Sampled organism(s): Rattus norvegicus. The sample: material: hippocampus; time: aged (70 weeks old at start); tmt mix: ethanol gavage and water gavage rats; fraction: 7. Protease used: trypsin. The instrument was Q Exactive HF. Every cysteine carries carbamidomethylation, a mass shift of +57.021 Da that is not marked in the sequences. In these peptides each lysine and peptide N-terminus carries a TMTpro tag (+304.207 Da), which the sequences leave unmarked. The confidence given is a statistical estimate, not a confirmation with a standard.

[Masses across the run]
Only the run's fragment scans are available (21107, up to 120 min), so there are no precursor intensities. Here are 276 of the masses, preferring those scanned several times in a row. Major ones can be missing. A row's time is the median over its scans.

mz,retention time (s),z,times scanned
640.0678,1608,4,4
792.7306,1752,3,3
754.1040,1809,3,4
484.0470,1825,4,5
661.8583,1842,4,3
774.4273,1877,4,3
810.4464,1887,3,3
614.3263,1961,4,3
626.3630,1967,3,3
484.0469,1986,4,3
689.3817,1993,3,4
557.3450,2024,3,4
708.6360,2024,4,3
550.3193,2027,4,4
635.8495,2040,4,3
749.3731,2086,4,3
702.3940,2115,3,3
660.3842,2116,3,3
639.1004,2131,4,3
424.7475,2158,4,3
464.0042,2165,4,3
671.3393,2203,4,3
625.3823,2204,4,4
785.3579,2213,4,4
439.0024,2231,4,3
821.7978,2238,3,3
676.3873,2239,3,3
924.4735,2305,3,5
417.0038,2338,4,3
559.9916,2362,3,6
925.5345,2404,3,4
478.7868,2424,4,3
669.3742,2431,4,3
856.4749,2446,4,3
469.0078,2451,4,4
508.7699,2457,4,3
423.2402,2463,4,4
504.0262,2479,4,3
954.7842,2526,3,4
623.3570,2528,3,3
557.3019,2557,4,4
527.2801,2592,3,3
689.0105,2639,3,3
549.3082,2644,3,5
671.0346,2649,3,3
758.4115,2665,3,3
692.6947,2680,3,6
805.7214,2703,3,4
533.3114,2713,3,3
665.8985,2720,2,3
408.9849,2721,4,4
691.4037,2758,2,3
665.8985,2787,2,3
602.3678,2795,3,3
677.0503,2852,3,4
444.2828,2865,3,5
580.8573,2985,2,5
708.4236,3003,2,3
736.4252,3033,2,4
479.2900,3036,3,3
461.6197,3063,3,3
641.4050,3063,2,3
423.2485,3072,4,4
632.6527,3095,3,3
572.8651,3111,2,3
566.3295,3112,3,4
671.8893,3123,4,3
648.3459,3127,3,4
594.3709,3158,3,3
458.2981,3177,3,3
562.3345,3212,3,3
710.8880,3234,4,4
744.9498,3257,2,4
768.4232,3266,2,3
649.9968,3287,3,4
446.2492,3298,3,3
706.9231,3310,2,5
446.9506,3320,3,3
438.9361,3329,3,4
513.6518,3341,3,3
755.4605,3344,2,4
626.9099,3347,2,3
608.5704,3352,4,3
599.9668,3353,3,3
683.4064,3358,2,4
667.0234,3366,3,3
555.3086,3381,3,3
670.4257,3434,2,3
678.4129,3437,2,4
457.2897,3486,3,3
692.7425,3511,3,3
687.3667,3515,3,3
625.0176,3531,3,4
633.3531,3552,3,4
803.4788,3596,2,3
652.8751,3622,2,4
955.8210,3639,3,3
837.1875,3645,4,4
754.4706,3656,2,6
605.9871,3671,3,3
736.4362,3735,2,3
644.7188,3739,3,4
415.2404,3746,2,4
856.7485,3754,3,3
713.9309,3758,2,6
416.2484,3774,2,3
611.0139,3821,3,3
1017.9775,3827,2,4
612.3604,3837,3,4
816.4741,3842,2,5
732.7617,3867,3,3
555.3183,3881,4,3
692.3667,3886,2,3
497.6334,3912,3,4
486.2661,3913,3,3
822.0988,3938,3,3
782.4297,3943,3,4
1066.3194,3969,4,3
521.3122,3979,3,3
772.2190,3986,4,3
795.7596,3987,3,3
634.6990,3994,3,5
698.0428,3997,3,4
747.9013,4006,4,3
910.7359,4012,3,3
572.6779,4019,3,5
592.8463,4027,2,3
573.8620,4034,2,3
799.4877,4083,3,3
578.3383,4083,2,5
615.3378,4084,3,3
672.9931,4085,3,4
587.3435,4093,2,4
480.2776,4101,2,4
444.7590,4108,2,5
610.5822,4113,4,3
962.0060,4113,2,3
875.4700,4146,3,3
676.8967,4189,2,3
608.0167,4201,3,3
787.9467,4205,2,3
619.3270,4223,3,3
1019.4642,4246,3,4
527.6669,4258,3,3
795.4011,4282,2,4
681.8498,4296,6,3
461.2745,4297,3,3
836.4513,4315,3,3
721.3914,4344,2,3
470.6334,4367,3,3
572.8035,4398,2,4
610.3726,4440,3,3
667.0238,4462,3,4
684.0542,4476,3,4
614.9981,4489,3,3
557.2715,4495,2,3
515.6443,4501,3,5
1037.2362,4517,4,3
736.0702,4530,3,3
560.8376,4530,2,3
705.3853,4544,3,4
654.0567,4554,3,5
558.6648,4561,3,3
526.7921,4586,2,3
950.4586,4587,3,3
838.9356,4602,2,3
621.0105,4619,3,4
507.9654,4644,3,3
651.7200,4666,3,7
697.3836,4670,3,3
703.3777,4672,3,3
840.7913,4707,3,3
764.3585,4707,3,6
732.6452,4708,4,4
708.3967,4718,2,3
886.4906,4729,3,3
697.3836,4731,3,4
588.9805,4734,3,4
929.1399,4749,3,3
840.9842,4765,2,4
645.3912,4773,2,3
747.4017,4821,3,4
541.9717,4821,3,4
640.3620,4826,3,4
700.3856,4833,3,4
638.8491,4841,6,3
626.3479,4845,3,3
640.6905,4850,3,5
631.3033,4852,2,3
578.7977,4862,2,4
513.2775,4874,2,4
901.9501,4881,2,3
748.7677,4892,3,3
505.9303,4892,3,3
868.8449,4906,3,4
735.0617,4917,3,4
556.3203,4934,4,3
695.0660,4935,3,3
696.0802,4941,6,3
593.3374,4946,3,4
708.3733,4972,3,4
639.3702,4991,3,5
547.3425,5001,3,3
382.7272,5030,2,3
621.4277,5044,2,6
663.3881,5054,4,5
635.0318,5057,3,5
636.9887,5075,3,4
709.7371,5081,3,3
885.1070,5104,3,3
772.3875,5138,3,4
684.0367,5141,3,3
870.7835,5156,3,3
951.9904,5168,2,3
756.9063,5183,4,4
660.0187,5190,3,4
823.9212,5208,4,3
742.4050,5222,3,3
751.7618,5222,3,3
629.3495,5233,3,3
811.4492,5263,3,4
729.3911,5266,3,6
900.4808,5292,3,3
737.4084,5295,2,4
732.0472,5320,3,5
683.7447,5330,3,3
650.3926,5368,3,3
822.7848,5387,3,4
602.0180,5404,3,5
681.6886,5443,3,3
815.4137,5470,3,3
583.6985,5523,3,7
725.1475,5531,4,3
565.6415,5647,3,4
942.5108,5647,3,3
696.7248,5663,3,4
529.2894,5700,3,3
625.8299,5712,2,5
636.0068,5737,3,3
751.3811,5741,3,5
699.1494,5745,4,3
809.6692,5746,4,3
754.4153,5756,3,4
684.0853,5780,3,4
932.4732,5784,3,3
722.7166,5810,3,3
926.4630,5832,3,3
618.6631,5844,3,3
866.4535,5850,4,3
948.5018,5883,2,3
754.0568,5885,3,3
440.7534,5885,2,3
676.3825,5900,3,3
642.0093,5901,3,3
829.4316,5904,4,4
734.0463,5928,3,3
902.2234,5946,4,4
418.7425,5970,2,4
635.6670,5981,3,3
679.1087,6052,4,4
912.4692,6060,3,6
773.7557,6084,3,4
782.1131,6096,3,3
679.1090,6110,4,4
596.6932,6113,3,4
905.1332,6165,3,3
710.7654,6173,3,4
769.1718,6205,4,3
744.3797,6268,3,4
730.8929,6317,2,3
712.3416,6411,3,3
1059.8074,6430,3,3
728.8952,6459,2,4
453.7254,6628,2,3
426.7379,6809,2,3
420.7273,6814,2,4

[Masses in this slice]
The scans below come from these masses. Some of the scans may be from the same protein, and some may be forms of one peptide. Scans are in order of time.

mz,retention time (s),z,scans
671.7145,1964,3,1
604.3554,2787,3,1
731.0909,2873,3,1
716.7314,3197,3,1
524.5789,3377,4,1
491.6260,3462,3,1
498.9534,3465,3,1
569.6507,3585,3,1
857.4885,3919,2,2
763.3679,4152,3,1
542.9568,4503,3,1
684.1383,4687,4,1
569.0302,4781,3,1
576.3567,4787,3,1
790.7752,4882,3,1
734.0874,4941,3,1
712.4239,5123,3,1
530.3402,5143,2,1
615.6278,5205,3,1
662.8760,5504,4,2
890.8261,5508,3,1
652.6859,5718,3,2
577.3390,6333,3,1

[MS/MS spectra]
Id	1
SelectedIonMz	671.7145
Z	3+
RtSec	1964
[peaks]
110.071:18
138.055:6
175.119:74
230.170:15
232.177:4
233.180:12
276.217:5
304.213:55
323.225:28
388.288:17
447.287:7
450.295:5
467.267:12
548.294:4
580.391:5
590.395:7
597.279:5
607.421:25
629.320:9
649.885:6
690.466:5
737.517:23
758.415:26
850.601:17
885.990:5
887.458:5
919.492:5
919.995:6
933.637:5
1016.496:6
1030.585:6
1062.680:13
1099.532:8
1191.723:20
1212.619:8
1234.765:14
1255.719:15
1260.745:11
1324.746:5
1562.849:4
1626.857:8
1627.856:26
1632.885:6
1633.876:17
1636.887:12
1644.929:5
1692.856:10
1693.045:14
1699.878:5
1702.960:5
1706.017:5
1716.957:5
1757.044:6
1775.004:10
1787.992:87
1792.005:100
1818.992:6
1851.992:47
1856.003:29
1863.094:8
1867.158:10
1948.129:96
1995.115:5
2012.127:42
Matched peaks: 175.12 y1+, 737.52 b1+, 887.46 y7+, 933.64 b3-CH4SO+, 1016.50 y8+, 1062.68 b4-CH4SO+, 1212.62 y10-CH4SO+
Candidate peptides:
#1 KM(+15.99)IEDLQNELR	90%
Source protein: Structural maintenance of chromosomes protein 5 (Smc5, A0ABK0LTW9)

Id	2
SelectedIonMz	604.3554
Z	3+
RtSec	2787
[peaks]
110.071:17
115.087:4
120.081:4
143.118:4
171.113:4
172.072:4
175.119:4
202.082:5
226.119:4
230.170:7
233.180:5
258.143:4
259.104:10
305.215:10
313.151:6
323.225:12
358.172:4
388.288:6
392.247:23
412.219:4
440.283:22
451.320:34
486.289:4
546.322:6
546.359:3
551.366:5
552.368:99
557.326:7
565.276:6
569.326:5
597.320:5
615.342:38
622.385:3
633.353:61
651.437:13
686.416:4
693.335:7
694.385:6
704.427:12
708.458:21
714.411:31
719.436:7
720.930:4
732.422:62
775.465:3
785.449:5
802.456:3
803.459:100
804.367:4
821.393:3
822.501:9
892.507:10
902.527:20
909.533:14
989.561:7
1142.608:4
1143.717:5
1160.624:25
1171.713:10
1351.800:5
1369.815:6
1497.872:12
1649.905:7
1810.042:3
Matched peaks: 143.12 int(VA-CO), 171.11 int(VA), 172.07 int(NG), 202.08 int(SN), 258.14 int(SVA), 259.10 int(SNG), 305.22 tag ion, 358.17 int(VSNG), 392.25 b1+, 412.22 int(PGSVA), 451.32 y1+, 546.32 b3+, 552.37 y2+, 615.34 b4-H2O+, 633.35 b4+, 651.44 y3+, 704.43 a5+, 708.46 y4+, 714.41 b5-H2O+, 732.42 b5+, 775.47 a6+, 785.45 b6-H2O+, 803.46 b6+, 822.50 y5+, 892.51 y6-NH3+, 902.53 b7+, 909.53 y6+, 989.56 b8+, 1142.61 b10-H2O+, 1160.62 b10+
Candidate peptides:
#1 SPGSVAVSNGVTK	99%
Source protein: SEC23-interacting protein (Sec23ip, A6IA18)

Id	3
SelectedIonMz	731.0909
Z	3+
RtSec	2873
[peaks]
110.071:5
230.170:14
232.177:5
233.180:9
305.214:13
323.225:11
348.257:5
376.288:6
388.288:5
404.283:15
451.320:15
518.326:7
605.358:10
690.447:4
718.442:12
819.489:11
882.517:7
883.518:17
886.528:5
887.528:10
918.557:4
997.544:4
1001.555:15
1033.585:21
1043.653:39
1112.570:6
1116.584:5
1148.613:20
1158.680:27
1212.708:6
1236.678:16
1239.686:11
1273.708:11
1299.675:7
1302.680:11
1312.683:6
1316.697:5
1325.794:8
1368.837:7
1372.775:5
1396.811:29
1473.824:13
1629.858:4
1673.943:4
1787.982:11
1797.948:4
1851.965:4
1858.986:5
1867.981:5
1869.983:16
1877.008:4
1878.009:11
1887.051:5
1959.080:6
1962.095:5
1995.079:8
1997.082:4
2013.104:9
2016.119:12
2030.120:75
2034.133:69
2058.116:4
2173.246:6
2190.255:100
Matched peaks: 305.21 tag ion, 376.29 a1+, 404.28 b1+, 451.32 y1+, 518.33 b2+, 605.36 b3+, 690.45 a4+, 718.44 b4+, 819.49 b5+, 918.56 b6+, 1033.59 b7+, 1043.65 y3+, 1148.61 b8+, 1158.68 y4+, 1273.71 y5+, 1372.78 y6+, 1473.82 y7+, 1673.94 y9+, 1787.98 y10+
Candidate peptides:
#1 VNSITVDN(+0.98)CKK	99%
Source protein: Adenylyl cyclase-associated protein 2 (Cap2, P52481)

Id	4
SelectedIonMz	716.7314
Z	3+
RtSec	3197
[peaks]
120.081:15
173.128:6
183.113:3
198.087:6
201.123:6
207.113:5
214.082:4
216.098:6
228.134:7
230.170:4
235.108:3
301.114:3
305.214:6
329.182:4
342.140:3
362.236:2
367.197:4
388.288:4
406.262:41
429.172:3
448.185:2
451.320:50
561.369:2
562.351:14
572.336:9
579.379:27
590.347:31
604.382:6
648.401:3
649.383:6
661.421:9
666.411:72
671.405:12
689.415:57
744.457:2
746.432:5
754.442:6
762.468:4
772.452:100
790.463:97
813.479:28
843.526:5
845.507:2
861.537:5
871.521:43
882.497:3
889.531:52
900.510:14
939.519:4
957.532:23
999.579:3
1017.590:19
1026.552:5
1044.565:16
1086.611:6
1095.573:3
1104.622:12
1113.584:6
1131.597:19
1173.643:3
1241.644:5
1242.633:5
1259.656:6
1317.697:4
Matched peaks: 120.08 imm F, 173.13 int(VT-CO), 183.11 int(VT-H2O), 198.09 int(QS-H2O), 201.12 int(VT), 207.11 int(SF-CO), 216.10 int(QS), 228.13 int(VQ), 235.11 int(SF), 305.21 tag ion, 329.18 int(TVQ), 406.26 b1+, 451.32 y1+, 561.37 y2-H2O+, 562.35 a3+, 572.34 b3-H2O+, 579.38 y2+, 590.35 b3+, 648.40 y3-H2O+, 649.38 y3-NH3+, 661.42 a4+, 666.41 y3+, 671.41 b4-H2O+, 689.42 b4+, 762.47 a5+, 772.45 b5-H2O+, 790.46 b5+, 813.48 y4+, 861.54 a6+, 871.52 b6-H2O+, 882.50 y5-H2O+, 889.53 b6+, 900.51 y5+, 939.52 y6-H2O+, 957.53 y6+, 999.58 b7-H2O+, 1017.59 b7+, 1026.55 y7-H2O+, 1044.57 y7+, 1086.61 b8-H2O+, 1104.62 b8+, 1113.58 y8-H2O+, 1131.60 y8+, 1173.64 b9-H2O+, 1241.64 y9-H2O+, 1242.63 y9-NH3+, 1259.66 y9+, 1317.70 b11-H2O+
Candidate peptides:
#1 TPSVTVQSSGSFSQK	99%
Source protein: Alpha-1-inhibitor 3 (A1i3, P14046) (or a close relative)

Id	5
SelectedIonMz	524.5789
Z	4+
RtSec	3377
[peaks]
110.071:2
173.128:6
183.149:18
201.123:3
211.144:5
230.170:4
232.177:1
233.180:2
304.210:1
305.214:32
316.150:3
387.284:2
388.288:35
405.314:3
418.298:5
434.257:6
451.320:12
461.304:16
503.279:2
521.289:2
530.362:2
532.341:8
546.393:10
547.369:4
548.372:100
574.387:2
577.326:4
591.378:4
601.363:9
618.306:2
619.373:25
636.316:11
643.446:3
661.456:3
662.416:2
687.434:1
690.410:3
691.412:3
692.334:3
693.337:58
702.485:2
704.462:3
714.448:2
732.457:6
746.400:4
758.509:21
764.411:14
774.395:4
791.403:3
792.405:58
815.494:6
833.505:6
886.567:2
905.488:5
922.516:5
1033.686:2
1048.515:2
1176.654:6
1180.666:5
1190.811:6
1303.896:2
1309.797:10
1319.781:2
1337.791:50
Matched peaks: 183.15 int(PL-CO), 211.14 int(PL), 305.21 tag ion, 434.26 b1+, 451.32 y1+, 503.28 b2-H2O+, 521.29 b2+, 530.36 y2-H2O+, 546.39 int(LK), 548.37 y2+, 618.31 b3-H2O+, 636.32 b3+, 643.45 y3-H2O+, 661.46 y3+, 693.34 b4+, 702.49 int(GVLK), 758.51 y4+, 764.41 a5+, 774.40 b5-H2O+, 792.41 b5+, 905.49 b6+, 1190.81 y5+, 1303.90 y6+, 1309.80 a7+, 1319.78 b7-H2O+, 1337.79 b7+
Candidate peptides:
#1 ESDGVLKPLPK	99%
Source protein: Alanine--tRNA ligase, cytoplasmic (Aars1, P50475)

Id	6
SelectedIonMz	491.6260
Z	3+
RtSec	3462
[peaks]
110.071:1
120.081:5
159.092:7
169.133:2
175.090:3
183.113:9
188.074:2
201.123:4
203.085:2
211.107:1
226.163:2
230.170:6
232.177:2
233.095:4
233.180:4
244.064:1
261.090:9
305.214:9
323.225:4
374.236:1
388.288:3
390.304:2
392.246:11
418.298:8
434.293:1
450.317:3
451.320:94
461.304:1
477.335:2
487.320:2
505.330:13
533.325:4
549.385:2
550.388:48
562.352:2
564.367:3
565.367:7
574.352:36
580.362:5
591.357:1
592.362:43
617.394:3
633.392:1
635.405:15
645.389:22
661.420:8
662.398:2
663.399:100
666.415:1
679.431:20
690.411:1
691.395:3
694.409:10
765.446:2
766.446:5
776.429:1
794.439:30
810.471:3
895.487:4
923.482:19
Matched peaks: 175.09 int(AM-CO), 183.11 int(LS-H2O), 201.12 int(LS), 203.09 int(AM), 226.16 y1++, 233.10 int(ME-CO), 261.09 int(ME), 305.21 tag ion, 392.25 b1+, 434.29 y1-NH3+, 451.32 y1+, 477.34 a2+, 487.32 b2-H2O+, 505.33 b2+, 550.39 y2+, 564.37 a3+, 574.35 b3-H2O+, 592.36 b3+, 635.41 a4+, 645.39 b4-H2O+, 661.42 y3-H2O+, 662.40 y3-NH3+, 663.40 b4+, 679.43 y3+, 766.45 a5+, 776.43 b5-H2O+, 794.44 b5+, 810.47 y4+, 895.49 a6+, 923.48 b6+
Candidate peptides:
#1 SLSAMEVK	99%
Source protein: Alanine--tRNA ligase, cytoplasmic (Aars1, P50475)

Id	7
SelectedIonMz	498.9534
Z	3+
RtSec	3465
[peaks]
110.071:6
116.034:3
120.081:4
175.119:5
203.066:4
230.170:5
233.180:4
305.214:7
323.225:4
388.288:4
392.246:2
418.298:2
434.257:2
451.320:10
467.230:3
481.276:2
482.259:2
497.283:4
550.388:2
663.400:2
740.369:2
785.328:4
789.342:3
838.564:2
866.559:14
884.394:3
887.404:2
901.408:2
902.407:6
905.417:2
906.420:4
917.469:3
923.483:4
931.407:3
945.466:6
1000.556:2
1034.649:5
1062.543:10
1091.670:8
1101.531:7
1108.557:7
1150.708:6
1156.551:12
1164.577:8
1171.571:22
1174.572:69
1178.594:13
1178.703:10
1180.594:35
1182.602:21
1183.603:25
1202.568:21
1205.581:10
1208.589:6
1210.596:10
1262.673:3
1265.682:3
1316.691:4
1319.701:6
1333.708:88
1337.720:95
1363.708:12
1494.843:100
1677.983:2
Matched peaks: 305.21 tag ion, 392.25 b1+, 451.32 y1+, 550.39 y2+, 663.40 b4+, 917.47 a6+, 945.47 b6+, 1494.84 parent+
Candidate peptides:
#1 SLSAMEVK with a sodium ion in place of a proton (+21.982 Da) (unlocalised)	30%
Source protein: Alanine--tRNA ligase, cytoplasmic (Aars1, P50475), if the peptide is right

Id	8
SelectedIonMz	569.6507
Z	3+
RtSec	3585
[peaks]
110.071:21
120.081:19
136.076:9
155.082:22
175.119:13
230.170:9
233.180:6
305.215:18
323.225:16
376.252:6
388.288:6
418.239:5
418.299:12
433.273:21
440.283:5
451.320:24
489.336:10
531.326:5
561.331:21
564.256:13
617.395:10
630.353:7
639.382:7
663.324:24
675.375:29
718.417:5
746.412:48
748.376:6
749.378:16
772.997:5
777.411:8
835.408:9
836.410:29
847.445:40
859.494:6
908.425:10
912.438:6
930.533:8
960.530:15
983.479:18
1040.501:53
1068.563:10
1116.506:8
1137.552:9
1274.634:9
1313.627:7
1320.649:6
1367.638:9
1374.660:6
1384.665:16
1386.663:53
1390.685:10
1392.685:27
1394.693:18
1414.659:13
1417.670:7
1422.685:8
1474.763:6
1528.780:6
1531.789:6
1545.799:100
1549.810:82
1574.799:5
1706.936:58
Matched peaks: 175.12 y1+, 305.22 tag ion, 433.27 b1+, 561.33 b2+, 564.26 y5+, 663.32 y6+, 675.38 b3+, 718.42 a4+, 746.41 b4+, 847.45 y8+, 859.49 b5+, 930.53 b6+, 960.53 y9+
Candidate peptides:
#1 QQNALAIVNSGMR picked at isotope +1	99%
Source protein: Aldehyde oxidase 1 (Aox1, Q9Z0U5)

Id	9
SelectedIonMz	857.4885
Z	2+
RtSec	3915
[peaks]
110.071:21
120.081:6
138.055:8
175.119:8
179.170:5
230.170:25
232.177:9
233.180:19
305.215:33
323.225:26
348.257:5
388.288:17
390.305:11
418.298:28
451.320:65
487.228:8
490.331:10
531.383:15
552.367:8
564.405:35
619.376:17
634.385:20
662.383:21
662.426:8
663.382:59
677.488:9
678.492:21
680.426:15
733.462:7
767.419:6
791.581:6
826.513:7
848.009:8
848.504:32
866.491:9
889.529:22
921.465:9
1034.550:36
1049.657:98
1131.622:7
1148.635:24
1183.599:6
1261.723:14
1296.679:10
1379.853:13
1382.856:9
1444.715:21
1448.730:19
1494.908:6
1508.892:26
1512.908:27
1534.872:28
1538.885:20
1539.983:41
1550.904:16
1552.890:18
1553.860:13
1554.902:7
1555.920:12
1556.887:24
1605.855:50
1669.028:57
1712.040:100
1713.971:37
Matched peaks: 305.22 tag ion, 390.31 a1+, 418.30 b1+, 451.32 y1+, 531.38 b2+, 552.37 y2+, 662.43 b3+, 680.43 y4+, 733.46 b4+, 866.49 y6+, 1034.55 b7+, 1183.60 y9+, 1296.68 y10+, 1713.97 parent+
Candidate peptides:
#1 ILMADADGATK	99%
Source protein: Dolichyl-phosphate beta-glucosyltransferase (Alg5, A6JVD5)

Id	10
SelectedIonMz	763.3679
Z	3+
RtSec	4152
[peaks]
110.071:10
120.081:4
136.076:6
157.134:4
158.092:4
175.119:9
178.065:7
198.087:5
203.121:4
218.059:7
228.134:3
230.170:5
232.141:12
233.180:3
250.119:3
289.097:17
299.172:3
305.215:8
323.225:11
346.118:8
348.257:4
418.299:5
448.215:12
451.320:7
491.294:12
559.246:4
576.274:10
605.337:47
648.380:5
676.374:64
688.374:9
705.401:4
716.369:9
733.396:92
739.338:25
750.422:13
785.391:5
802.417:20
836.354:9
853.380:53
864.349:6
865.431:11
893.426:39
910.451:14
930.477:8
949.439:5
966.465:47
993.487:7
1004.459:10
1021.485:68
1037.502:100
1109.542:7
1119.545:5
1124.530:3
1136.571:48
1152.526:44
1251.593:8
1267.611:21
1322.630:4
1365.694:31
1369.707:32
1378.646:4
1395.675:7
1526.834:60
Matched peaks: 136.08 imm Y, 158.09 y1-NH3+, 175.12 y1+, 218.06 int(GC), 228.13 int(LN), 232.14 y2+, 289.10 int(CQ), 299.17 int(ALN), 305.22 tag ion, 346.12 int(GCQ), 448.22 y4+, 491.29 b1+, 559.25 y5-NH3+, 576.27 y5+, 605.34 b2+, 648.38 a3+, 676.37 b3+, 705.40 a4+, 716.37 b4-NH3+, 733.40 b4+, 739.34 y6+, 836.35 y7-NH3+, 853.38 y7+, 865.43 a5+, 893.43 b5+, 949.44 y8-NH3+, 966.47 y8+, 993.49 a6+, 1004.46 b6-NH3+, 1021.49 b6+, 1037.50 y9+, 1119.55 y10-NH3+, 1124.53 a7+, 1136.57 y10+, 1152.53 b7+, 1251.59 b8+, 1267.61 y11+, 1322.63 b9+, 1378.65 y12-NH3+, 1395.68 y12+
Candidate peptides:
#1 WNAGCQMVALNYQSEGR	99%
Source protein: Phosphoinositide phospholipase C (Plch2, A0A8I6GE85)

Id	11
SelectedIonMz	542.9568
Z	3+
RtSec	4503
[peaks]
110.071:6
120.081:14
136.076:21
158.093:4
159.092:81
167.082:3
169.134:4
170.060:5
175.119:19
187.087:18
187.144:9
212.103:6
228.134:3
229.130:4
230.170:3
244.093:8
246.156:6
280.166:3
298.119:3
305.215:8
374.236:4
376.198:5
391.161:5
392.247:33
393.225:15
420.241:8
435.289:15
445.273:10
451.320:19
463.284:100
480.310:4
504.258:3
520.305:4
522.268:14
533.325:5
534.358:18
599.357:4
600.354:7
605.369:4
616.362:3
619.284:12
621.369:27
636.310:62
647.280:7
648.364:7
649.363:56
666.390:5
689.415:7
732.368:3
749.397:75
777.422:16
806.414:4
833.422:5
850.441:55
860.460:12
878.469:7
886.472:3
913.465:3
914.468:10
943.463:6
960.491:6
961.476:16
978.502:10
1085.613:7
Matched peaks: 120.08 imm F, 158.09 y1-NH3+, 159.09 imm W, 175.12 y1+, 228.13 int(LN), 229.13 y2-NH3+, 244.09 int(NE), 246.16 y2+, 305.22 tag ion, 376.20 y3-NH3+, 391.16 int(NEF), 392.25 b1+, 393.23 y3+, 435.29 a2+, 445.27 b2-H2O+, 463.28 b2+, 504.26 y4-H2O+, 522.27 y4+, 619.28 y5-NH3+, 621.37 a3+, 636.31 y5+, 649.36 b3+, 732.37 y6-NH3+, 749.40 y6+, 777.42 b4+, 833.42 y7-NH3+, 850.44 y7+, 860.46 b5-H2O+, 878.47 b5+, 960.49 y8-H2O+, 961.48 y8-NH3+, 978.50 y8+
Candidate peptides:
#1 SAWQTLNEFAR	99%
Source protein: SEC23-interacting protein (Sec23ip, A6IA18)

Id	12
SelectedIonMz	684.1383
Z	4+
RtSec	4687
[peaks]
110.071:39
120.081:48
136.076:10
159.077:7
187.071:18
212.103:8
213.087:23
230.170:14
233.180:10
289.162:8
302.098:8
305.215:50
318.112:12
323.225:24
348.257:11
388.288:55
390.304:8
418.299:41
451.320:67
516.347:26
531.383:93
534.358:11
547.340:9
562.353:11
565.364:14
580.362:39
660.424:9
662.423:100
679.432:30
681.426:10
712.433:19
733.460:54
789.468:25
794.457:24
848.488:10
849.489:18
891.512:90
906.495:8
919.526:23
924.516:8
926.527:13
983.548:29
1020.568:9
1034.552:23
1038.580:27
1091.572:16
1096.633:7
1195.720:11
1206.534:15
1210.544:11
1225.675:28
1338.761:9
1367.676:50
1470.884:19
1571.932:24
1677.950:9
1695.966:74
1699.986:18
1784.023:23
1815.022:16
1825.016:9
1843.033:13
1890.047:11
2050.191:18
Against scan 9, the neutral mass is about 1019.56 Da heavier. The peaks in common include scan 9's b1+, b2+, b3+, b4+, b7+ and y1+. Shifted by that mass: that scan's y2+ to 1571.93 (y8+ here), y4+ to 1699.99 (y10+ here).
Matched peaks: 120.08 imm F, 159.08 int(AD-CO), 187.07 int(AD), 213.09 int(PD), 302.10 int(DAD), 305.22 tag ion, 318.11 int(MAD), 390.30 a1+, 418.30 b1+, 451.32 y1+, 516.35 int(TK-H2O), 531.38 b2+, 534.36 int(TK), 562.35 y2-H2O+, 580.36 y2+, 662.42 b3+, 679.43 y3+, 681.43 int(TKF), 733.46 b4+, 794.46 y4+, 848.49 b5+, 891.51 y5+, 919.53 b6+, 1020.57 y6-H2O+, 1034.55 b7+, 1038.58 y6+, 1091.57 b8+, 1470.88 y7+, 1571.93 y8+, 1677.95 b11-H2O+, 1695.97 b11+, 1699.99 y10+, 1815.02 y11+, 1825.02 b12-H2O+, 1843.03 b12+
Candidate peptides:
#1 ILMADADGATKFPDVEK	99%
Source protein: Dolichyl-phosphate beta-glucosyltransferase (Alg5, A6JVD5)

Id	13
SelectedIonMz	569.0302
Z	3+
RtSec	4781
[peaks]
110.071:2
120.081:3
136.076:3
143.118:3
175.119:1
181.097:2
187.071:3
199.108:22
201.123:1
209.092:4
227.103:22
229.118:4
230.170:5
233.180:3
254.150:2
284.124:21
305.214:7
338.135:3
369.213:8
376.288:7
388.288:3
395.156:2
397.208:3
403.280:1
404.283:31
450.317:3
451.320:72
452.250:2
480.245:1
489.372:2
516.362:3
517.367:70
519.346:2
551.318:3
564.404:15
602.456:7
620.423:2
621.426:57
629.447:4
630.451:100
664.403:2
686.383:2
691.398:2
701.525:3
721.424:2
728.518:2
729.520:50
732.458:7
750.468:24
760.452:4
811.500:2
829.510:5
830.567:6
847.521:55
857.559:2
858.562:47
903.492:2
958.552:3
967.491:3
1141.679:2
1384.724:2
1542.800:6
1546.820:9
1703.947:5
Matched peaks: 187.07 int(EG), 199.11 int(EP-CO), 201.12 int(VE-CO), 209.09 int(EP-H2O), 227.10 int(EP), 229.12 int(VE), 284.12 int(PEG), 305.21 tag ion, 376.29 a1+, 397.21 int(PEGI), 404.28 b1+, 451.32 y1+, 489.37 a2+, 517.37 b2+, 564.40 y2+, 602.46 a3+, 621.43 y3+, 630.45 b3+, 701.53 a4+, 729.52 b4+, 732.46 y4-H2O+, 750.47 y4+, 829.51 y5-H2O+, 830.57 a5+, 847.52 y5+, 858.56 b5+, 958.55 y6-H2O+, 1141.68 b8+
Candidate peptides:
#1 VLIVEPEGIK	99%
Source protein: Alpha-1-inhibitor 3 (A1i3, P14046) (or a close relative)

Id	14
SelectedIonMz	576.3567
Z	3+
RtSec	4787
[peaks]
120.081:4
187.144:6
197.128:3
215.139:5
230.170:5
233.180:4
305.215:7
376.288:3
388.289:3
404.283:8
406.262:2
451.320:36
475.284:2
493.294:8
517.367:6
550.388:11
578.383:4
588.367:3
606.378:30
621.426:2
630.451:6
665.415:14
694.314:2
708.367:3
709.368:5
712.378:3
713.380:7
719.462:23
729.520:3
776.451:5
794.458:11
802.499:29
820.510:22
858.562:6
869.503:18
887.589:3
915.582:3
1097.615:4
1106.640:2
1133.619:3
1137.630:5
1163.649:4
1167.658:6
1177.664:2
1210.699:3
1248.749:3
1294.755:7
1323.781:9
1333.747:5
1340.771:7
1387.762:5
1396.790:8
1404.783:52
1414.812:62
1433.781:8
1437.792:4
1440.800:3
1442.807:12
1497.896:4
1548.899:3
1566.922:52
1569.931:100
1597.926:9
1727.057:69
Matched peaks: 305.22 tag ion, 406.26 b1+, 451.32 y1+, 475.28 b2-H2O+, 493.29 b2+, 550.39 y2+, 578.38 a3+, 588.37 b3-H2O+, 606.38 b3+, 665.42 y3+, 719.46 b4+, 776.45 y4-H2O+, 794.46 y4+, 802.50 b5-H2O+, 820.51 b5+, 915.58 b6-H2O+, 1177.66 b8+
Candidate peptides:
#1 TSLLTLEDVK	90%

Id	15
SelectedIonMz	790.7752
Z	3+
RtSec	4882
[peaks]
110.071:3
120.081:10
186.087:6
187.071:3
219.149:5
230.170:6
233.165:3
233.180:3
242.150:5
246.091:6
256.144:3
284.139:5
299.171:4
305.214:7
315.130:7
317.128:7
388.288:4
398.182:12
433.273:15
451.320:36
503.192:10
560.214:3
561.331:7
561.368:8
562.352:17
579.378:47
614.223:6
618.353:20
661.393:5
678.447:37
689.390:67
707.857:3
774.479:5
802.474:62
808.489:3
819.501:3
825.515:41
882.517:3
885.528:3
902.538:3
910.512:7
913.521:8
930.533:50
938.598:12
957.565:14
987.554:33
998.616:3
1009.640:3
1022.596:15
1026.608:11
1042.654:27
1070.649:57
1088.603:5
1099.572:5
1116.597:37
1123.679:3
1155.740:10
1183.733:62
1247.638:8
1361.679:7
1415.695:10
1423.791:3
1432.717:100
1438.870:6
Matched peaks: 120.08 imm F, 186.09 int(QG), 187.07 int(GE), 242.15 int(LQ), 246.09 int(MN), 299.17 int(LQG), 305.21 tag ion, 315.13 int(QGE), 317.13 int(MNA), 433.27 b1+, 451.32 y1+, 561.33 b2+, 561.37 y2-H2O+, 579.38 y2+, 618.35 b3+, 661.39 a4+, 678.45 y3+, 689.39 b4+, 774.48 a5+, 802.47 b5+, 808.49 y4-NH3+, 825.52 y4+, 902.54 a6+, 930.53 b6+, 938.60 y5+, 987.55 b7+, 1009.64 y6+, 1088.60 a8+, 1099.57 b8-NH3+, 1116.60 b8+, 1123.68 y7+, 1247.64 b9+, 1361.68 b10+, 1415.70 b11-NH3+, 1432.72 b11+
Candidate peptides:
#1 QQGALQGEMNALFVQK	99%
Source protein: Phosphoinositide phospholipase C (Plch2, A0A8I6GE85)

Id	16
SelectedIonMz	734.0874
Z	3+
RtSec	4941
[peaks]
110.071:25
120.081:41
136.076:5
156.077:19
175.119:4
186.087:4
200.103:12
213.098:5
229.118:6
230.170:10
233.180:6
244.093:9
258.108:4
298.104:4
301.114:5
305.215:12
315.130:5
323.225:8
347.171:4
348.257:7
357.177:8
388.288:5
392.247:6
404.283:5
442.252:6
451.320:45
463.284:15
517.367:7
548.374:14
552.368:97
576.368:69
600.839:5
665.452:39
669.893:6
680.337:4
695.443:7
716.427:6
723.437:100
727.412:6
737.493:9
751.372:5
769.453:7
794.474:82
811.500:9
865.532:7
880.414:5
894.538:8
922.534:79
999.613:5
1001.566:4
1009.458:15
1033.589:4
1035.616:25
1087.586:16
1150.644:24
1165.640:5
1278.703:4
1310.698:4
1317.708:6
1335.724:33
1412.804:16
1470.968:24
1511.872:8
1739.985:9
Matched peaks: 120.08 imm F, 186.09 int(QG), 200.10 int(AQ), 229.12 int(LN(+0.98)), 244.09 int(N(+0.98)Q), 258.11 int(GEA), 301.11 int(N(+0.98)QG), 305.22 tag ion, 315.13 int(QGE), 347.17 int(FAQ), 357.18 int(QLN(+0.98)), 392.25 b1+, 451.32 y1+, 463.28 b2+, 548.37 a3+, 552.37 y2+, 576.37 b3+, 665.45 y3+, 695.44 a4+, 723.44 b4+, 794.47 b5+, 865.53 y5+, 894.54 a6+, 922.53 b6+, 1033.59 y7-NH3+, 1035.62 b7+, 1150.64 b8+, 1165.64 y8+, 1278.70 b9+, 1317.71 b10-H2O+, 1335.72 b10+
Candidate peptides:
#1 SALFAQLN(+0.98)QGEAITK	99%
Source protein: Adenylyl cyclase-associated protein 2 (Cap2, P52481)

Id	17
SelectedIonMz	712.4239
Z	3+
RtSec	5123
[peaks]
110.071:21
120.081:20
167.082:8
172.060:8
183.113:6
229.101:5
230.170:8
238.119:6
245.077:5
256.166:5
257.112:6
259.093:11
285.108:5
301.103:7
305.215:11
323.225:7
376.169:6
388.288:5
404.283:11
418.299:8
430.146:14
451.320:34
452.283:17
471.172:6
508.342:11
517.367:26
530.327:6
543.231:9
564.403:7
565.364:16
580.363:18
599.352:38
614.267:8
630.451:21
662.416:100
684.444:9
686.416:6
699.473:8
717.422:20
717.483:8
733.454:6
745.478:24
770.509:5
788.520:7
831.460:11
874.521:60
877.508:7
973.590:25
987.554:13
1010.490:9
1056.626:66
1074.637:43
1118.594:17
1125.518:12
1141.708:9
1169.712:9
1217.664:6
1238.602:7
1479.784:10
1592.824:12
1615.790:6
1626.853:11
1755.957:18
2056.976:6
Matched peaks: 245.08 int(DE), 305.22 tag ion, 418.30 b1+, 451.32 y1+, 508.34 y2+, 517.37 b2+, 565.36 y3+, 630.45 b3+, 662.42 y4+, 717.48 a4+, 733.45 y5+, 745.48 b4+, 874.52 b5+, 877.51 y7+, 973.59 b6+, 1056.63 b7-H2O+, 1074.64 b7+, 1169.71 b8-H2O+
Candidate peptides:
#1 LVLDEVTLAGSAPGGK	99%
Source protein: Aldehyde oxidase 1 (Aox1, Q9Z0U5)

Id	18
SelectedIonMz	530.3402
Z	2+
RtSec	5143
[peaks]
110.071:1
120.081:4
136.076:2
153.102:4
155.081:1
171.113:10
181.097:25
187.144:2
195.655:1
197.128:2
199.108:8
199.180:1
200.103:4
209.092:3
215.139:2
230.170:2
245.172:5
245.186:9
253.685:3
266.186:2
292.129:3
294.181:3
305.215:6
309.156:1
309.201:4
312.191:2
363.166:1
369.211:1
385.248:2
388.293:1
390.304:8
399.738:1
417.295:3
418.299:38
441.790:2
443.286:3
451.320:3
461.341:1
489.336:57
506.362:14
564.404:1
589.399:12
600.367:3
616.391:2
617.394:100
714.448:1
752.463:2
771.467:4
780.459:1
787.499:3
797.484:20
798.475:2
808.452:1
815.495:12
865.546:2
Matched peaks: 171.11 int(PT-CO), 181.10 int(PT-H2O), 187.14 int(TL-CO), 197.13 int(TL-H2O), 199.11 int(PT), 200.10 int(AQ), 215.14 int(TL), 245.19 y2+, 294.18 int(PTL-H2O), 305.22 tag ion, 312.19 int(PTL), 390.30 a1+, 418.30 b1+, 443.29 y4+, 461.34 a2+, 489.34 b2+, 589.40 a3+, 600.37 b3-NH3+, 617.39 b3+, 714.45 b4+, 787.50 a5+, 797.48 b5-H2O+, 798.48 b5-NH3+, 815.50 b5+
Candidate peptides:
#1 IAQPTLL	85%
Source protein: Adenylate kinase isoenzyme 1 (Ak1, P39069)

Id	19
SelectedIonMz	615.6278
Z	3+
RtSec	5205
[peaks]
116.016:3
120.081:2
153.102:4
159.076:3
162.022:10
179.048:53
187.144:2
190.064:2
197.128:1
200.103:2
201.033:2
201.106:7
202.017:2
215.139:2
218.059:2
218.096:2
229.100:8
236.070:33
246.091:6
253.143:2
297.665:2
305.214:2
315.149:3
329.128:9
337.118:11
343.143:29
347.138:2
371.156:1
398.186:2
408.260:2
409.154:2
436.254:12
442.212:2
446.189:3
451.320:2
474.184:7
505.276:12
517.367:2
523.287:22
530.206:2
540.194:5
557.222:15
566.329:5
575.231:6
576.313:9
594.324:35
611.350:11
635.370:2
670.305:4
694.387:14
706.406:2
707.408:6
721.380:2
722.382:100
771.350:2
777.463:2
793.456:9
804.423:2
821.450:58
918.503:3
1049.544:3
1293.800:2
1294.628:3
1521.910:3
Matched peaks: 159.08 int(SA), 179.05 y1+, 187.14 int(TI-CO), 197.13 int(VP), 200.10 int(AQ), 201.11 int(PM-CO), 215.14 int(TI), 218.06 y2-H2O+, 218.10 int(MN-CO), 229.10 int(PM), 236.07 y2+, 246.09 int(MN), 305.21 tag ion, 329.13 int(NMT-H2O), 337.12 y3+, 343.14 int(PMN), 347.14 int(NMT), 408.26 a1+, 436.25 b1+, 442.21 int(VPMN), 474.18 int(PMNM), 505.28 b2-H2O+, 523.29 b2+, 566.33 a3+, 575.23 int(PMNMT), 576.31 b3-H2O+, 594.32 b3+, 694.39 a4+, 722.38 b4+, 793.46 a5+, 804.42 b5-NH3+, 821.45 b5+, 918.50 b6+, 1049.54 b7+, 1294.63 b9+
Candidate peptides:
#1 MSAQVPMNMTITGC	99%
Source protein: Sideroflexin-1 (Sfxn1, Q63965) (or a close relative)

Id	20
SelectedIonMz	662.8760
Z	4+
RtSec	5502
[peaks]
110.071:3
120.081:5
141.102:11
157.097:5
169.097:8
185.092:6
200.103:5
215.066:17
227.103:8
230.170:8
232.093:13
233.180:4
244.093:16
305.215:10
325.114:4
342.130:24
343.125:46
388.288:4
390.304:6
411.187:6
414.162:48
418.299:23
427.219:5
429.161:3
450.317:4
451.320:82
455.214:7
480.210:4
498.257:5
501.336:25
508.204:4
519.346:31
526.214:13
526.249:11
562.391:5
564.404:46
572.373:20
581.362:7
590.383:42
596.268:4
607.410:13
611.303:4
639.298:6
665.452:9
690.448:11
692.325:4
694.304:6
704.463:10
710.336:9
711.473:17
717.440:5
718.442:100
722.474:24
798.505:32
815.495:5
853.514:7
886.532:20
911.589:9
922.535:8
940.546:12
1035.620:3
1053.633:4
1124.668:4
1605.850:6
Matched peaks: 141.10 int(PA-CO), 157.10 int(PS-CO), 169.10 int(PA), 185.09 int(PS), 200.10 int(AQ), 227.10 int(PE), 305.22 tag ion, 342.13 int(PED), 390.30 a1+, 411.19 int(PSPE), 418.30 b1+, 429.16 int(SPED), 451.32 y1+, 455.21 int(PEDL), 501.34 b2-H2O+, 519.35 b2+, 526.21 int(PSPED), 526.25 int(PEDLA), 562.39 a3+, 564.40 y2+, 572.37 b3-H2O+, 590.38 b3+, 639.30 int(PSPEDL), 665.45 y3+, 690.45 a4+, 704.46 y4-H2O+, 718.44 b4+, 722.47 y4+, 815.50 b5+, 853.51 y5+, 886.53 b6+, 922.54 y6-H2O+, 940.55 y6+, 1035.62 y7-H2O+, 1053.63 y7+, 1124.67 y8+
Candidate peptides:
#1 LTAQPAPSPEDLALSMGTIK	99%
Source protein: Alpha-1-inhibitor 3 (A1i3, P14046) (or a close relative)

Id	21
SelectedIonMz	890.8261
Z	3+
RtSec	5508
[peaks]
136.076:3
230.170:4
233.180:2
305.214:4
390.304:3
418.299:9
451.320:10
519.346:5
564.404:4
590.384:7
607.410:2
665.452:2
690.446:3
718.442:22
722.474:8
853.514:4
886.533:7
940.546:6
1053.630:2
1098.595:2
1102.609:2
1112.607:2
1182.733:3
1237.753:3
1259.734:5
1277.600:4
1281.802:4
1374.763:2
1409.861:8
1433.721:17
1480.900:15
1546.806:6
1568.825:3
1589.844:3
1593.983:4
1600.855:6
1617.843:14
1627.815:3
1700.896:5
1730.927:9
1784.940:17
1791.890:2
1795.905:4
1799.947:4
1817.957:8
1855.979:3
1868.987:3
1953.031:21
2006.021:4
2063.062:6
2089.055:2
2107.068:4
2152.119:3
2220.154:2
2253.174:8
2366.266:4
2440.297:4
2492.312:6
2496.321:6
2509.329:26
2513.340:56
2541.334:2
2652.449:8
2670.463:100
Compared with scan 20, the neutral mass is about 21.98 Da heavier. The peaks in common include that scan's b6+, y1+, y2+, y3+, y4+, y5+, y6+ and y7+.
Matched peaks: 305.21 tag ion, 390.30 a1+, 418.30 b1+, 451.32 y1+, 519.35 b2+, 564.40 y2+, 590.38 b3+, 665.45 y3+, 690.45 a4+, 718.44 b4+, 722.47 y4+, 853.51 y5+, 886.53 b6+, 940.55 y6+, 1053.63 y7+, 1237.75 y9+, 1374.76 y10+, 1433.72 b11+, 1546.81 b12+, 1589.84 a13+, 1600.86 y12+, 1617.84 b13+, 1730.93 b14+, 1784.94 y14+, 1799.95 b15-H2O+, 1817.96 b15+, 1855.98 y15+, 1953.03 y16+, 2006.02 b17+, 2063.06 y17-H2O+, 2089.06 b18-H2O+, 2107.07 b18+, 2152.12 y18+, 2220.15 b19+, 2253.17 y19+, 2670.46 parent+
Candidate peptides:
#1 LTAQPAPSPEDLALSMGTIK, carrying a sodium ion in place of a proton (+21.982 Da) at an undetermined site	90%
Source protein: Alpha-1-inhibitor 3 (A1i3, P14046) (or a close relative)

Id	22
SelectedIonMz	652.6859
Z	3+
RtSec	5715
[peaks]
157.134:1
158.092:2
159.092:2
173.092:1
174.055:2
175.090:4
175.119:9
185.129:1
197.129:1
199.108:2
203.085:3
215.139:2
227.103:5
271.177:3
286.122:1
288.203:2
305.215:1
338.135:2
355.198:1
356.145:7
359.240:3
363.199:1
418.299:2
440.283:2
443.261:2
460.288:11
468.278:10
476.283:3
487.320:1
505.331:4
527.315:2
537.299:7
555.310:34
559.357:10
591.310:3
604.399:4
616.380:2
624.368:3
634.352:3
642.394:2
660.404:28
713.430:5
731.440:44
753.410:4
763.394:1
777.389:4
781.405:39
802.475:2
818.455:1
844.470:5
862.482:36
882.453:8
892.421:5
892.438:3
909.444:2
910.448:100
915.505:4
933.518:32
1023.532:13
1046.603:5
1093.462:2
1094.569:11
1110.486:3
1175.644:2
Matched peaks: 157.13 int(IA-CO), 158.09 y1-NH3+, 173.09 int(AT), 175.09 int(AM-CO), 175.12 y1+, 185.13 int(IA), 199.11 int(PE-CO), 203.09 int(AM), 227.10 int(PE), 271.18 y2-NH3+, 288.20 y2+, 305.22 tag ion, 338.14 int(PEE-H2O), 356.15 int(PEE), 359.24 y3+, 440.28 a1+, 443.26 y4-NH3+, 460.29 y4+, 468.28 b1+, 527.32 a2+, 537.30 b2-H2O+, 555.31 b2+, 559.36 y5+, 624.37 a3+, 634.35 b3-H2O+, 642.39 y6-H2O+, 660.40 y6+, 713.43 y7-H2O+, 731.44 y7+, 753.41 a4+, 763.39 b4-H2O+, 781.41 b4+, 844.47 y8-H2O+, 862.48 y8+, 882.45 a5+, 892.44 b5-H2O+, 910.45 b5+, 915.51 y9-H2O+, 933.52 y9+, 1023.53 b6+, 1046.60 y10+, 1094.57 b7+, 1175.64 y11+
Candidate peptides:
#1 YSPEEIAMATVTALR	99%
Source protein: Fructose-bisphosphate aldolase C (Aldoc, P09117)

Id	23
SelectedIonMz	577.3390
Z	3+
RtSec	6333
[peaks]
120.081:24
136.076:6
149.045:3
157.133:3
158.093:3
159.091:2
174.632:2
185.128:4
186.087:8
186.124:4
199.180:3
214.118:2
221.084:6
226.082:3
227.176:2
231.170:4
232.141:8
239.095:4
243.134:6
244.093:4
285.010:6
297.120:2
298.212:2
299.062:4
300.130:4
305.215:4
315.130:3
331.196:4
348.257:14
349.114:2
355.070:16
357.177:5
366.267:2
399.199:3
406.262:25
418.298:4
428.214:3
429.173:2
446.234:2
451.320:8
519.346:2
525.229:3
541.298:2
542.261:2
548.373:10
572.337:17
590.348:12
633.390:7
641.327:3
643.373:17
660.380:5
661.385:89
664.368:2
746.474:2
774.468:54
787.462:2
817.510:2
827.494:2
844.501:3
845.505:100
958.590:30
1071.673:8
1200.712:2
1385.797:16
Matched peaks: 157.13 int(AL-CO), 158.09 int(NA-CO), 185.13 int(AL), 186.09 int(NA), 186.12 int(NV-CO), 199.18 int(IL-CO), 214.12 int(NV), 226.08 int(EN-H2O), 227.18 int(IL), 231.17 y2+, 243.13 int(LE), 244.09 int(EN), 297.12 int(ENA-H2O), 298.21 int(LAI), 300.13 int(NAN), 305.22 tag ion, 315.13 int(ENA), 357.18 int(LEN), 399.20 int(NANV), 406.26 b1+, 428.21 int(LENA), 429.17 int(ENAN), 572.34 b3-H2O+, 590.35 b3+, 633.39 a4+, 641.33 y6-H2O+, 643.37 b4-H2O+, 661.39 b4+, 746.47 a5+, 774.47 b5+, 817.51 a6+, 827.49 b6-H2O+, 845.51 b6+, 958.59 b7+, 1071.67 b8+, 1200.71 b9+, 1385.80 b11+
Candidate peptides:
#1 TPSALAILENANVL	99%
Source protein: Fructose-bisphosphate aldolase C (Aldoc, P09117)

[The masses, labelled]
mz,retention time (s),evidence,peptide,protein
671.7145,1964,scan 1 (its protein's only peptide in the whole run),KM(+15.99)IEDLQNELR,Smc5 (rests on one peptide)
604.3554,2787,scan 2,SPGSVAVSNGVTK,Sec23ip
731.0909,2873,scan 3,VNSITVDN(+0.98)CKK,Cap2
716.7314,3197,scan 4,TPSVTVQSSGSFSQK,A1i3 (or a close relative)
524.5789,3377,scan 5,ESDGVLKPLPK,Aars1
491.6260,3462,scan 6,SLSAMEVK,Aars1
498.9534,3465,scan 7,SLSAMEVK with a sodium ion in place of a proton (+21.982 Da); the site is not settled (only a guess),"Aars1, if the peptide is right"
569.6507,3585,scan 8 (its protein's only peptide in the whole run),QQNALAIVNSGMR picked at isotope +1,Aox1 (rests on one peptide)
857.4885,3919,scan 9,ILMADADGATK,Alg5
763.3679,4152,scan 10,WNAGCQMVALNYQSEGR,Plch2
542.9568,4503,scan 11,SAWQTLNEFAR,Sec23ip
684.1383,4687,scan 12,ILMADADGATKFPDVEK,Alg5
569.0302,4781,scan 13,VLIVEPEGIK,A1i3 (or a close relative)
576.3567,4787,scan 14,TSLLTLEDVK,-
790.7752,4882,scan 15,QQGALQGEMNALFVQK,Plch2
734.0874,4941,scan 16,SALFAQLN(+0.98)QGEAITK,Cap2
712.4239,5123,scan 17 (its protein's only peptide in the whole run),LVLDEVTLAGSAPGGK,Aox1 (rests on one peptide)
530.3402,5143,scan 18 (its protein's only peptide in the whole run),IAQPTLL,Ak1 (rests on one peptide)
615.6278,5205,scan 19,MSAQVPMNMTITGC,Sfxn1 (or a close relative)
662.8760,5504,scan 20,LTAQPAPSPEDLALSMGTIK,A1i3 (or a close relative)
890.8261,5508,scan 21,"LTAQPAPSPEDLALSMGTIK, carrying a sodium ion in place of a proton (+21.982 Da) at an undetermined site",A1i3 (or a close relative)
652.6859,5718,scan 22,YSPEEIAMATVTALR,Aldoc
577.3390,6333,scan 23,TPSALAILENANVL,Aldoc

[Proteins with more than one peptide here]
- Scans 2 and 11: 2 peptides of SEC23-interacting protein (Sec23ip, A6IA18). These scans cover residues 601-613 and 879-889 of its 1005 residues.
- Scans 3 and 16: 2 peptides of Adenylyl cyclase-associated protein 2 (Cap2, P52481). These scans cover residues 262-276 and 370-380 of its 477 residues.
- Scans 4, 13, 20 and 21: 3 peptides of Alpha-1-inhibitor 3 (A1i3, P14046). These scans cover residues 905-914, 1220-1239 and 1278-1292 of its 1477 residues. Each could also come from a close relative.
- Scans 5 and 6: 2 peptides of Alanine--tRNA ligase, cytoplasmic (Aars1, P50475). These scans cover residues 225-235 and 773-780 of its 968 residues. Scan 7 may belong here too.
- Scans 8 and 17: 2 peptides of Aldehyde oxidase 1 (Aox1, Q9Z0U5). These scans cover residues 433-445 and 495-510 of its 1333 residues.
- Scans 9 and 12: 2 peptides of Dolichyl-phosphate beta-glucosyltransferase (Alg5, A6JVD5). These scans cover residues 159-175 of its 324 residues.
- Scans 10 and 15: 2 peptides of Phosphoinositide phospholipase C (Plch2, A0A8I6GE85). These scans cover residues 785-801 and 1212-1227 of its 1243 residues.
- Scans 22 and 23: 2 peptides of Fructose-bisphosphate aldolase C (Aldoc, P09117). These scans cover residues 158-171 and 244-258 of its 363 residues.